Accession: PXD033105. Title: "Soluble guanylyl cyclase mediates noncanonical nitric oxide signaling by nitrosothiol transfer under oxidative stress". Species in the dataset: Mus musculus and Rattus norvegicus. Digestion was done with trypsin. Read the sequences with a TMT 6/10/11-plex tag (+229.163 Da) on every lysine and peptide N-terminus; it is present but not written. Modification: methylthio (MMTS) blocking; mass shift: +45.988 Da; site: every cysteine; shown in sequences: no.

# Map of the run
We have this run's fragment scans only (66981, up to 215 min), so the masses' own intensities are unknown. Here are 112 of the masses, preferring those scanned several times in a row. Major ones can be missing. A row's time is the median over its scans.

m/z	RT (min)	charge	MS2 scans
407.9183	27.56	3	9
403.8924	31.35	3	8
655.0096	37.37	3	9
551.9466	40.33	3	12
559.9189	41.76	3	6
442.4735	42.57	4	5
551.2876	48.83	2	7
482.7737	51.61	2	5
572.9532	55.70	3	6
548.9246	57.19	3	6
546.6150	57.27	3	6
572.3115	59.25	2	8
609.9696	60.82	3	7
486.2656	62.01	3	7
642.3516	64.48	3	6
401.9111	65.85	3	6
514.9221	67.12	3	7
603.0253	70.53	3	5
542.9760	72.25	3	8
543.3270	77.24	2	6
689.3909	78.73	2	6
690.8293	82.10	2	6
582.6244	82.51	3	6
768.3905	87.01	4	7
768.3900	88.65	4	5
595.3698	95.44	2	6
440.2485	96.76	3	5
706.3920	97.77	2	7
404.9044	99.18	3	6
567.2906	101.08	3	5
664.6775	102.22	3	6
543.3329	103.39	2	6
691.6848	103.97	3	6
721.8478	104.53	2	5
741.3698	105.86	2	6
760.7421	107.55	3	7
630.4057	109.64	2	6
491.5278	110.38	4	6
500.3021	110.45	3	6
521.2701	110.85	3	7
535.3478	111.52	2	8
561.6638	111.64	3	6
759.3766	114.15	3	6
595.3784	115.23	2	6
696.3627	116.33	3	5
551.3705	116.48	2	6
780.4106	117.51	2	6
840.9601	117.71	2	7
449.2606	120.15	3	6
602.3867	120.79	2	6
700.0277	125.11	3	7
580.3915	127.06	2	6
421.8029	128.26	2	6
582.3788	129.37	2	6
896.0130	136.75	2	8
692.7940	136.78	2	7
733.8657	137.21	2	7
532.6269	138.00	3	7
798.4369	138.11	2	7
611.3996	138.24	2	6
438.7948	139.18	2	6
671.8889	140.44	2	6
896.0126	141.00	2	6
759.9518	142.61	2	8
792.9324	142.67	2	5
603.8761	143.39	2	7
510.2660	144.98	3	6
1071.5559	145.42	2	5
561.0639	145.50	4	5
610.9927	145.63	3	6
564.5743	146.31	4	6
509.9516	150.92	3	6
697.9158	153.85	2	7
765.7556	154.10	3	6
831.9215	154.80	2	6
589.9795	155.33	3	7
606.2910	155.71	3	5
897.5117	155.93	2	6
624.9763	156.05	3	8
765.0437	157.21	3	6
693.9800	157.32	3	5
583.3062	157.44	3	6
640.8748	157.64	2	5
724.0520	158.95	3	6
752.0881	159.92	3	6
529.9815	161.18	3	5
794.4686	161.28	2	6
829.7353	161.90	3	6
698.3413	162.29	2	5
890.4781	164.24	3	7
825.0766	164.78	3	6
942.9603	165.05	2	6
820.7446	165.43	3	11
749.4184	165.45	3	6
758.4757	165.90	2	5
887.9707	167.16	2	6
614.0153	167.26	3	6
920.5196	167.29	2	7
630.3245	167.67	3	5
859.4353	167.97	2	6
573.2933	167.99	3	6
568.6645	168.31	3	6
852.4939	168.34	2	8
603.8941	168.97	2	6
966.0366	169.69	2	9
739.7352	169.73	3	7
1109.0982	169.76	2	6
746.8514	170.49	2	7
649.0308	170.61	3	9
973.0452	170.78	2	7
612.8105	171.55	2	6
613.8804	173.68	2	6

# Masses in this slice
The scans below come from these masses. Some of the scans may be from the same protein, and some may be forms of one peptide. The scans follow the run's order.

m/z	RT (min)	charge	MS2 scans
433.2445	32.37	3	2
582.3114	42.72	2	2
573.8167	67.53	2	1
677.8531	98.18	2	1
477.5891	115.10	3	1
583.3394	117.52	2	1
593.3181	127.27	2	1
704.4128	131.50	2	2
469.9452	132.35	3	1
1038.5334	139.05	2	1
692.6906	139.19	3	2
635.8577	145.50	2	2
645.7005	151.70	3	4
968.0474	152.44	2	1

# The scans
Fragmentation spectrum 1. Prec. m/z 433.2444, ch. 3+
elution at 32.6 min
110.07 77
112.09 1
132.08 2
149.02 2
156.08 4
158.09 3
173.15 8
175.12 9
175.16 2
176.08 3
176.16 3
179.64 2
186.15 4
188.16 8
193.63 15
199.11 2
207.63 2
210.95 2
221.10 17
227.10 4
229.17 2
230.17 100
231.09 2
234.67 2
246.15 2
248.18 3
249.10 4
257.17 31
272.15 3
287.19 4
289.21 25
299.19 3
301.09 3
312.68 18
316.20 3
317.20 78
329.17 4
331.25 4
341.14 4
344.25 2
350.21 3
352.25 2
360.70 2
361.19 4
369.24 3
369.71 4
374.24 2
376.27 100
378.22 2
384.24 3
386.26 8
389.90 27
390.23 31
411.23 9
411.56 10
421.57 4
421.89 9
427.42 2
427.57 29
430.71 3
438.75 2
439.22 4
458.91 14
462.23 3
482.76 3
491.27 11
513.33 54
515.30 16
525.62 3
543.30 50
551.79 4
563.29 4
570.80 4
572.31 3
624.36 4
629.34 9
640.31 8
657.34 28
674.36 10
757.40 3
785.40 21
Marked peaks:
y1 +K	376.27
y2 +H	513.33
y2^2+	257.17
y4^2+ +NQ	378.22
y6^2+ +PE	491.27
b1 +S	317.20
b3 +PE	543.30
b4 +N	657.34
b5 +Q	785.40
y3-NH3	624.36
y3-NH3^2+	312.68
y4-NH3^2+	369.71
y6-NH3^2+	482.76
b4-NH3	640.31
a1	289.21
a2	386.26
a3	515.30
a4	629.34
a5	757.40
parent-NH3^3+	427.57
int PE-CO	199.11
int PE	227.10
int PEN	341.14
immonium H	110.07
cleaved tag	230.17
Hits: {"SPENQHK": "almost certain, 99%"}
Protein: Rho guanine nucleotide exchange factor 6 (Arhgef6, Q5XXR3, Rattus norvegicus)

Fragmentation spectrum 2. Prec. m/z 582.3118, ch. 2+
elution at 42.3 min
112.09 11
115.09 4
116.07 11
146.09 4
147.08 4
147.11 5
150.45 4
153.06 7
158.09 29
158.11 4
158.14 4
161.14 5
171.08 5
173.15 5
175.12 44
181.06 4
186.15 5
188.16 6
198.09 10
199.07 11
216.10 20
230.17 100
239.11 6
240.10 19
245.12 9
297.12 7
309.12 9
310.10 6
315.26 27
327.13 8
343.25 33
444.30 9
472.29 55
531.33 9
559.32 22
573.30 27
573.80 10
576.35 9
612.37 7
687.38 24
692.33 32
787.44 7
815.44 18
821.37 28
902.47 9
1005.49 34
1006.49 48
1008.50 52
Marked peaks:
y1 +R	175.12
y6	692.33
y7 +E	821.37
b1 +L	343.25
b2 +E	472.29
b3 +S	559.32
b4 +Q	687.38
b5 +Q	815.44
b6 +S	902.47
y1-NH3	158.09
y2-NH3	245.12
a1	315.26
a2	444.30
a3	531.33
a5	787.44
parent-H2O^2+	573.30
parent-NH3^2+	573.80
int SQ-H2O	198.09
int SQ	216.10
immonium R-NH3	112.09
cleaved tag	230.17
Hits: {"LESQQSSR": "almost certain, 99%"}
Protein: Transforming growth factor beta-2 proprotein (Tgfb2, Q07257, Rattus norvegicus)

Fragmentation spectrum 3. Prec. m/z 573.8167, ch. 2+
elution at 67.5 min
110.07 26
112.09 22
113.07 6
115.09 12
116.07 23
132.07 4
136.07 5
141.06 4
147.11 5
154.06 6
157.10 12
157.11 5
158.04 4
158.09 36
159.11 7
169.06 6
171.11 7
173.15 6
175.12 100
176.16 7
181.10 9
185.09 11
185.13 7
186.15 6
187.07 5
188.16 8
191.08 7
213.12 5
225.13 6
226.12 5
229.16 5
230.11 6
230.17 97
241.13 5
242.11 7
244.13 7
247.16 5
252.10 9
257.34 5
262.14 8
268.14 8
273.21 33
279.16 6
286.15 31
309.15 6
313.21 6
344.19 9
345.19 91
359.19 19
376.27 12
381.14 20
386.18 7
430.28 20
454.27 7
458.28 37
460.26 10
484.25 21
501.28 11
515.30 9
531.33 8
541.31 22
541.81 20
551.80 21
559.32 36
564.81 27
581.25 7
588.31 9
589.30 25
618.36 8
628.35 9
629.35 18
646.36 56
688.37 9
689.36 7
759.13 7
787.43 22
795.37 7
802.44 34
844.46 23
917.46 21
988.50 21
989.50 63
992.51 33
Marked peaks:
y1 +R	175.12
y4 +PTQ	501.28
y5 +S	588.31
y6 +T	689.36
y7 +L	802.44
b1 +D	345.19
b2 +L	458.28
b3 +T	559.32
b4 +S	646.36
b6 +PT	844.46
y1-H2O	157.11
y1-NH3	158.09
y2-NH3	286.15
y4-NH3	484.25
b3-H2O	541.31
b4-H2O	628.35
a2	430.28
a3	531.33
a4	618.36
parent-H2O^2+	564.81
int SP-CO	157.10
int SP	185.09
int TQ	230.11
immonium R-NH3	112.09
cleaved tag	230.17
Hits: {"DLTSPTQR": "almost certain, 99%"}
Protein: Transforming growth factor beta-2 proprotein (Tgfb2, Q07257, Rattus norvegicus)

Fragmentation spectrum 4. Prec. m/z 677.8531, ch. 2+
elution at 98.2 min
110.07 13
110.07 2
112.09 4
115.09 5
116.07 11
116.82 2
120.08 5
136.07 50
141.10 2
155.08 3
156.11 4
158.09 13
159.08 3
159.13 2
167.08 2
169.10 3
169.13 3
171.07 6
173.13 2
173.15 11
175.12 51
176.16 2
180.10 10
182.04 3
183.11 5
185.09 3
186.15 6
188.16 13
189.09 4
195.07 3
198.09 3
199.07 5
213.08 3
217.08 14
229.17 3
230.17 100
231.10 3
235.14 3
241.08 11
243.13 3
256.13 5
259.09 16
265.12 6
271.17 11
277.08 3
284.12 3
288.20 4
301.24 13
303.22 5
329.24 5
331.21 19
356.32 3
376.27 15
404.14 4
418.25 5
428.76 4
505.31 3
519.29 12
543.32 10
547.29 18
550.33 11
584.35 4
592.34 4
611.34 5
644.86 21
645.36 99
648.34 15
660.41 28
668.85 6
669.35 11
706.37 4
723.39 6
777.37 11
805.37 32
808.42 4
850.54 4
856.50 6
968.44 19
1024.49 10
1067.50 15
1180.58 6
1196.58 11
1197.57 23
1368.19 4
Marked peaks:
y1 +R	175.12
y2 +I	288.20
y4 +YV	550.33
y6 +EE	808.42
y8 +SE	1024.49
b1 +T	331.21
b2 +S	418.25
b3 +E	547.29
b5 +EE	805.37
b6 +Y	968.44
b7 +V	1067.50
b8 +I	1180.58
y1-NH3	158.09
y2-NH3	271.17
a1	303.22
a3	519.29
a5	777.37
parent-H2O^2+	668.85
parent-NH3^2+	669.35
immonium R-NH3	112.09
immonium Y	136.07
cleaved tag	230.17
Hits: {"TSEEEYVIR": "almost certain, 99%"}
Protein: Rho guanine nucleotide exchange factor 6 (Arhgef6, Q5XXR3, Rattus norvegicus)

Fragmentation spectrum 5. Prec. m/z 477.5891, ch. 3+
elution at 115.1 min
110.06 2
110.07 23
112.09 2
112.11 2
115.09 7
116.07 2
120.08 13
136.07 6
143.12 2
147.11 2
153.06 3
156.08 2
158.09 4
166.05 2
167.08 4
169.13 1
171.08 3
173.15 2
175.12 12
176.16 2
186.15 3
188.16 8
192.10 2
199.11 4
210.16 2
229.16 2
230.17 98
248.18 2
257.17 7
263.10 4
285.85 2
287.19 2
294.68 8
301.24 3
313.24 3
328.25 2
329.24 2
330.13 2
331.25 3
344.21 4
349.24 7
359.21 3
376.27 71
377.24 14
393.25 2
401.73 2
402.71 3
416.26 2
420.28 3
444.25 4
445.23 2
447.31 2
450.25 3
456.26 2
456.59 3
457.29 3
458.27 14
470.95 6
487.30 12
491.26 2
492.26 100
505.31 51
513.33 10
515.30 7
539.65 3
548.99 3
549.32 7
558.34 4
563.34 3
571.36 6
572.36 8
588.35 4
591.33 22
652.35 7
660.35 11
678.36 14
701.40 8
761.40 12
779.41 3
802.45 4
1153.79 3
Marked peaks:
y1 +K	376.27
y2 +E	505.31
y3 +M[Oxidation]	652.35
b1 +F	377.24
b2 +D	492.26
b3 +V	591.33
b4 +S	678.36
b5 +T	779.41
y2-H2O	487.30
y3-CH4SO	588.35
b4-H2O	660.35
b5-H2O	761.40
a1	349.24
a3	563.34
parent-CH4SO^3+	456.26
immonium F	120.08
cleaved tag	230.17
parent-CH4SO^3+ 13C	456.59
Hits: {"FDVSTM[Oxidation]EK": "almost certain, 99%"}
Protein: Transforming growth factor beta-2 proprotein (Tgfb2, Q07257, Rattus norvegicus)

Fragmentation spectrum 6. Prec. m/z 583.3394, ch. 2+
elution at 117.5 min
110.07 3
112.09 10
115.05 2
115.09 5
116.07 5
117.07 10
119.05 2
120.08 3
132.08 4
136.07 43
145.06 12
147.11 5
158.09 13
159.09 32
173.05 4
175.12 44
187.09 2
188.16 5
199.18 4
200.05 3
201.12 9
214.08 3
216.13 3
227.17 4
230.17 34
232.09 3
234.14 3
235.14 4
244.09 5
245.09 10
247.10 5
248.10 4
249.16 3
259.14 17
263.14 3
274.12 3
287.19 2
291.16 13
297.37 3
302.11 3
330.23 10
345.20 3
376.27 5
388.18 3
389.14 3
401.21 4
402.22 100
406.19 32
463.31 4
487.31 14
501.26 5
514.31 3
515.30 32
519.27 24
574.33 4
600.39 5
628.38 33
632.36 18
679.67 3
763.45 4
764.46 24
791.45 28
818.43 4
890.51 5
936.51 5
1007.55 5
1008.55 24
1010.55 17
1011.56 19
Marked peaks:
y1 +R	175.12
y6	764.46
b1 +G	287.19
b2 +D	402.22
b3 +I	515.30
b4 +I	628.38
b5 +Y	791.45
b6 +V	890.51
y1-NH3	158.09
y2-NH3	259.14
a3	487.31
a4	600.39
a5	763.45
parent-H2O^2+	574.33
int II-CO	199.18
int VT	201.12
int II	227.17
int YV-CO	235.14
int YV	263.14
immonium R-NH3	112.09
immonium Y	136.07
cleaved tag	230.17
Hits: {"GDIIYVTR": "almost certain, 99%"}
Protein: Rho guanine nucleotide exchange factor 6 (Arhgef6, Q5XXR3, Rattus norvegicus)

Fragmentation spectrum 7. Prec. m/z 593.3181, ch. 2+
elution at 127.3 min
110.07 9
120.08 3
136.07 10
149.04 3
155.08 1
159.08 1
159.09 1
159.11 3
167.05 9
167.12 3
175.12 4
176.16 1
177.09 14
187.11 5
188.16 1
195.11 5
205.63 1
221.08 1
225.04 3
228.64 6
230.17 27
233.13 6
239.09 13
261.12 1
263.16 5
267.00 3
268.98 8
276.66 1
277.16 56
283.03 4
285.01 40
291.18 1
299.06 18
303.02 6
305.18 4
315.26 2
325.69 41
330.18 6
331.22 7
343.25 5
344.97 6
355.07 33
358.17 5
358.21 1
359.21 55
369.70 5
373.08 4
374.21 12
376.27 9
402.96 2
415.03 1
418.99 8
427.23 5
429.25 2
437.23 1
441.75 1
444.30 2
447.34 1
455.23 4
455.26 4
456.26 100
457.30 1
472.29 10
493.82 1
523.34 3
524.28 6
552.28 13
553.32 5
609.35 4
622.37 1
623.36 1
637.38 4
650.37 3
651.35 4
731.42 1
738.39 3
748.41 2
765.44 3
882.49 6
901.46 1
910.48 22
Marked peaks:
y2 +SA	177.09
b1 +E	359.21
b2 +P	456.26
b3 +P	553.32
b4 +P	650.37
b6 +PY	910.48
y2-H2O	159.08
a1	331.22
a4	622.37
a6	882.49
int PPY	358.17
int PPPY	455.23
int PPPPY	552.28
int PPPPYV	651.35
immonium Y	136.07
cleaved tag	230.17
Hits: {"EPPPPYVSA": "almost certain, 99%"}
Protein: Lysosomal-associated transmembrane protein 4B (Laptm4b, Q5U1W4, Rattus norvegicus)

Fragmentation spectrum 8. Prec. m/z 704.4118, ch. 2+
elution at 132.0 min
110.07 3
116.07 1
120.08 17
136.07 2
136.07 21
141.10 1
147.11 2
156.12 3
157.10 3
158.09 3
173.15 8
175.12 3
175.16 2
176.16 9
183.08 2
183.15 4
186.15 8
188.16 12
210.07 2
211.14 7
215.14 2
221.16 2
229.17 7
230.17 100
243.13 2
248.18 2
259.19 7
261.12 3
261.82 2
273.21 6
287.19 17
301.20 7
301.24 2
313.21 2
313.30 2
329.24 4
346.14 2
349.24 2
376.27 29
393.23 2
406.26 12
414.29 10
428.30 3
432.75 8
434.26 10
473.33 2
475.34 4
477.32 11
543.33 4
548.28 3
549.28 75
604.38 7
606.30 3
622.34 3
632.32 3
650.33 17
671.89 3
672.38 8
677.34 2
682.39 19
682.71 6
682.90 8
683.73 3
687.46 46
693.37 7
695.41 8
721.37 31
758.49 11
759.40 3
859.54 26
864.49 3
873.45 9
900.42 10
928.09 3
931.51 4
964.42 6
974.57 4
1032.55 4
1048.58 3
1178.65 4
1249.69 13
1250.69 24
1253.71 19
Marked peaks:
y1 +K	376.27
y2 +T	477.32
y4 +PL	687.46
y5 +A	758.49
y6 +T	859.54
y7 +D	974.57
b1 +G	287.19
b2 +F	434.26
b3 +D	549.28
b4 +T	650.33
b5 +A	721.37
b8 +PLT	1032.55
b4-H2O	632.32
a1	259.19
a2	406.26
a4	622.34
a5	693.37
parent-H2O^2+	695.41
int PL-CO	183.15
int PL	211.14
int LT	215.14
immonium F	120.08
cleaved tag	230.17
Hits: {"GFDTAPLTK": "almost certain, 99%"}
Protein: Rho guanine nucleotide exchange factor 6 (Arhgef6, Q5XXR3, Rattus norvegicus)

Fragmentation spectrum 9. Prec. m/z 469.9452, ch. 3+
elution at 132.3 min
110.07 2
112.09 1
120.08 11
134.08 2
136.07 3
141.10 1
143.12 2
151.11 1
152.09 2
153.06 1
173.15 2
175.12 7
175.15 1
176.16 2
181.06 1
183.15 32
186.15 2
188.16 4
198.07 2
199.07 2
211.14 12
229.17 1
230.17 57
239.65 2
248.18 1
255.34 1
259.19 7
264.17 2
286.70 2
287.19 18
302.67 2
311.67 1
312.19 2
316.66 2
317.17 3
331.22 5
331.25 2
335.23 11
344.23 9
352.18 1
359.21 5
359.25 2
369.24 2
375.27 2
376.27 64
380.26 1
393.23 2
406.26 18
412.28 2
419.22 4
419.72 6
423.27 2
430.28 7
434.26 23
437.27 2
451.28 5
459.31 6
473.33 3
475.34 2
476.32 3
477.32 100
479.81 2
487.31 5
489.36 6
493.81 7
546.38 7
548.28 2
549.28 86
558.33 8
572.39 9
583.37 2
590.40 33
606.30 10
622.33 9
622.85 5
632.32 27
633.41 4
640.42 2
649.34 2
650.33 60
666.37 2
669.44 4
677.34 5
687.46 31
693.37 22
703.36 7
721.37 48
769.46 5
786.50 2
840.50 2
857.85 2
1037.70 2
Same neutral mass as scan 8, at another charge and at about the same time. Shared peaks include that scan's b1, b2, b3, b4, b5, y1, y2 and y4.
Marked peaks:
y1 +K	376.27
y2 +T	477.32
y3 +L	590.40
y4 +P	687.46
y4^2+	344.23
b1 +G	287.19
b2 +F	434.26
b3 +D	549.28
b4 +T	650.33
b5 +A	721.37
y1-NH3	359.25
y2-H2O	459.31
y3-H2O	572.39
y3-H2O^2+	286.70
y4-H2O	669.44
y4-H2O^2+	335.23
b4-H2O	632.32
b5-H2O	703.36
a1	259.19
a2	406.26
a4	622.33
a5	693.37
int PL-CO	183.15
int PL	211.14
int PLT	312.19
immonium F	120.08
cleaved tag	230.17
Hits: {"GFDTAPLTK": "almost certain, 99%"}
Protein: Rho guanine nucleotide exchange factor 6 (Arhgef6, Q5XXR3, Rattus norvegicus)

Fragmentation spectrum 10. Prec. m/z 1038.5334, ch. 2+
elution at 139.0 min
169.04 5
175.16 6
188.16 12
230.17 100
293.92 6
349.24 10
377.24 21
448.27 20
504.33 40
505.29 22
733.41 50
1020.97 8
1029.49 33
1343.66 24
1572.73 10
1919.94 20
Marked peaks:
y2 +QK	504.33
y11	1343.66
b1 +F	377.24
b2 +A	448.27
b3 +G	505.29
b5 +ID	733.41
b14	1572.73
a1	349.24
cleaved tag	230.17
Hits: {"FAGIDGTSTYASGDQK": "highly likely, 90%"}
Protein: Transforming growth factor beta-2 proprotein (Tgfb2, Q07257, Rattus norvegicus)

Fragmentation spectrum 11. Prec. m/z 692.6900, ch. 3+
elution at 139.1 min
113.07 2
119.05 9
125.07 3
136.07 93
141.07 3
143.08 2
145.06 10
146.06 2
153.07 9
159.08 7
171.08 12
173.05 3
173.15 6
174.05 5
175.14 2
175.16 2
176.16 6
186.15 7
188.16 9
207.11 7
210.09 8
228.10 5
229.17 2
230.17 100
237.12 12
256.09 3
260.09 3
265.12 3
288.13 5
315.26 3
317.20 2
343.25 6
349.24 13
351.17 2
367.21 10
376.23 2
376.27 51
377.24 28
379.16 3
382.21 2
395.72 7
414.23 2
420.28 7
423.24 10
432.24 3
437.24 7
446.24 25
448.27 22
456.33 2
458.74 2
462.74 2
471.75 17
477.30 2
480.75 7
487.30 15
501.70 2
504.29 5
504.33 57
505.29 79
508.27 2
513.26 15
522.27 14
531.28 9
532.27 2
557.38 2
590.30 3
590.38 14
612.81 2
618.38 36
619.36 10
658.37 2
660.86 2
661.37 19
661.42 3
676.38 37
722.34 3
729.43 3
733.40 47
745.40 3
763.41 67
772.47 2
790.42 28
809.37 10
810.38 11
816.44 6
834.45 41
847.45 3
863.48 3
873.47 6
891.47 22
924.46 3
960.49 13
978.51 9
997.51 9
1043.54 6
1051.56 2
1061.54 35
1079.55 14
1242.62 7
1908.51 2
The same neutral mass as scan 10, at another charge and at about the same time. The peaks in common include scan 10's b1, b2, b3, b5 and y2.
Marked peaks:
y1 +K	376.27
y2 +Q	504.33
y3 +D	619.36
y4 +G	676.38
y5 +S	763.41
y5^2+	382.21
y6 +A	834.45
y7 +Y	997.51
b1 +F	377.24
b2 +A	448.27
b3 +G	505.29
b4 +I	618.38
b5 +D	733.40
b6 +G	790.42
b7 +T	891.47
b8 +S	978.51
b9 +T	1079.55
b10 +Y	1242.62
y2-NH3	487.30
y4-H2O	658.37
y5-H2O	745.40
y6-H2O	816.44
b7-H2O	873.47
b8-H2O	960.49
b9-H2O	1061.54
a1	349.24
a2	420.28
a3	477.30
a4	590.38
a7	863.48
a9	1051.56
int GT-H2O	141.07
int SG	145.06
int GT	159.08
int DG	173.05
int TY-CO	237.12
int SGD	260.09
int TY	265.12
immonium Y	136.07
cleaved tag	230.17
Hits: {"FAGIDGTSTYASGDQK": "almost certain, 99%"}
Protein: Transforming growth factor beta-2 proprotein (Tgfb2, Q07257, Rattus norvegicus)

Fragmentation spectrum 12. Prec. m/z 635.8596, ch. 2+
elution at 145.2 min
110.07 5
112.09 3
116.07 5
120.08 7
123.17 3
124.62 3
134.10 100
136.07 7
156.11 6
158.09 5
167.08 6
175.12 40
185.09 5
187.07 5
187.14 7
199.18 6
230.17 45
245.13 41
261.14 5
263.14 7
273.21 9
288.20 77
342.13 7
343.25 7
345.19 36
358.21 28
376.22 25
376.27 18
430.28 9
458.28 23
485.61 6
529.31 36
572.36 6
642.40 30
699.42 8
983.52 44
Marked peaks:
y1 +R	175.12
y2 +I	288.20
b1 +D	345.19
b2 +L	458.28
b3 +A	529.31
b4 +L	642.40
b7 +PED	983.52
y1-NH3	158.09
a2	430.28
int PED	342.13
immonium R-NH3	112.09
cleaved tag	230.17
Hits: {"DLALPEDIR": "almost certain, 99%"}
Protein: Unconventional myosin-X (Myo10, D3ZJP6, Rattus norvegicus)

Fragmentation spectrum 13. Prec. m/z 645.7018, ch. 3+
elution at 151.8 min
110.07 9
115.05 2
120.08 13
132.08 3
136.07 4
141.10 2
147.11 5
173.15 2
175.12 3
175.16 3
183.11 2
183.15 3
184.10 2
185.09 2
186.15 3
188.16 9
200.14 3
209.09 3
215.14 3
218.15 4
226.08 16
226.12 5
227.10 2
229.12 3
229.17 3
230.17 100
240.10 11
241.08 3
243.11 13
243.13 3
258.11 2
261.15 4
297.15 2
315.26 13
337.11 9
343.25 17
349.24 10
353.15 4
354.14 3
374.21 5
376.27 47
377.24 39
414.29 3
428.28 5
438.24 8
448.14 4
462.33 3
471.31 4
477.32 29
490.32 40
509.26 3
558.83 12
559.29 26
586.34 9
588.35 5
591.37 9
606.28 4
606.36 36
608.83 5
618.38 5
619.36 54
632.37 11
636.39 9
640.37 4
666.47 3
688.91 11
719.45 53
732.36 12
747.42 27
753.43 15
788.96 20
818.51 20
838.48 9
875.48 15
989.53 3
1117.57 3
Marked peaks:
y1 +K	376.27
y2 +T	477.32
y3 +E	606.36
y4 +L	719.45
y5 +V	818.51
b1 +F	377.24
b2 +L	490.32
b3 +E	619.36
b4 +Q	747.42
b5 +Q	875.48
b6 +N	989.53
b7 +Q	1117.57
y3-H2O	588.35
a1	349.24
a2	462.33
a3	591.37
int LE-CO	215.14
int EQ-H2O	240.10
int QN	243.11
int LE	243.13
int EQ	258.11
immonium F	120.08
cleaved tag	230.17
Hits: {"FLEQQNQVLETK": "almost certain, 99%"}
Protein: Keratin, type II cytoskeletal 72 (Krt72, Q6IG04, Rattus norvegicus) (or a close relative), a common contaminant

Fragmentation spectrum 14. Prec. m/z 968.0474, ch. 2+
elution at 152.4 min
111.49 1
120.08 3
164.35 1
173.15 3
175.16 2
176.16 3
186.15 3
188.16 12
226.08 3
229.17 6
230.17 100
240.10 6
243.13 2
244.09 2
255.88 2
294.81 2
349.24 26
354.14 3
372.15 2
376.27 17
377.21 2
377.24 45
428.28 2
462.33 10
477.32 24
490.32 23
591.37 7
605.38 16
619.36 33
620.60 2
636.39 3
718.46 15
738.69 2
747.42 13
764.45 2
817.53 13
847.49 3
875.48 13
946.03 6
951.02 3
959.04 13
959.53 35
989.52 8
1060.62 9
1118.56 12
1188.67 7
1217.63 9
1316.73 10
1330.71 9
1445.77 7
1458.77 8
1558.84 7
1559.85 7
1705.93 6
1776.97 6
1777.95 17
Same neutral mass as scan 13, in a different charge state. Recurring here: that scan's b1, b2, b3, b4, b5, b6, y1 and y2.
Marked peaks:
y1 +K	376.27
y2 +T	477.32
y7	1060.62
y8 +Q	1188.67
y9 +Q	1316.73
y10 +E	1445.77
y11 +L	1558.84
b1 +F	377.24
b2 +L	490.32
b3 +E	619.36
b4 +Q	747.42
b5 +Q	875.48
b6 +N	989.52
b10	1458.77
a1	349.24
a2	462.33
a3	591.37
a5	847.49
parent-H2O^2+	959.04
parent-NH3^2+	959.53
int LE	243.13
immonium F	120.08
cleaved tag	230.17
y11 13C	1559.85
Hits: {"FLEQQNQVLETK": "almost certain, 99%"}
Protein: Keratin, type II cytoskeletal 72 (Krt72, Q6IG04, Rattus norvegicus) (or a close relative), a common contaminant

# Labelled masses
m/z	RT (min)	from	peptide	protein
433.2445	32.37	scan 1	SPENQHK	Arhgef6
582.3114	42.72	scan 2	LESQQSSR	Tgfb2
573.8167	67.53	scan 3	DLTSPTQR	Tgfb2
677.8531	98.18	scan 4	TSEEEYVIR	Arhgef6
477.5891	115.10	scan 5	FDVSTM[Oxidation]EK	Tgfb2
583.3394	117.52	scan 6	GDIIYVTR	Arhgef6
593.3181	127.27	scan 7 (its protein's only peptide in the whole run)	EPPPPYVSA	Laptm4b (rests on one peptide)
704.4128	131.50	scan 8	GFDTAPLTK	Arhgef6
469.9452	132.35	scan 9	GFDTAPLTK	Arhgef6
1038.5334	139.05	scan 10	FAGIDGTSTYASGDQK	Tgfb2
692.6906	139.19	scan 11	FAGIDGTSTYASGDQK	Tgfb2
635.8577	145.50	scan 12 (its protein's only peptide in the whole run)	DLALPEDIR	Myo10 (rests on one peptide)
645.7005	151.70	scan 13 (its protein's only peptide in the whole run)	FLEQQNQVLETK	Krt72 of Rattus norvegicus (or a close relative), a contaminant (rests on one peptide)
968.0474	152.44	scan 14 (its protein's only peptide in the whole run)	FLEQQNQVLETK	Krt72 of Rattus norvegicus (or a close relative), a contaminant (rests on one peptide)

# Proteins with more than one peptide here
- Scans 1, 4, 6, 8 and 9: 4 peptides of Rho guanine nucleotide exchange factor 6 (Arhgef6, Q5XXR3, Rattus norvegicus). These scans cover residues 184-191, 231-239, 309-315 and 639-647 of its 772 residues.
- Scans 2, 3, 5, 10 and 11: 4 peptides of Transforming growth factor beta-2 proprotein (Tgfb2, Q07257, Rattus norvegicus). These scans cover residues 160-167, 204-211, 278-293 and 319-326 of its 442 residues.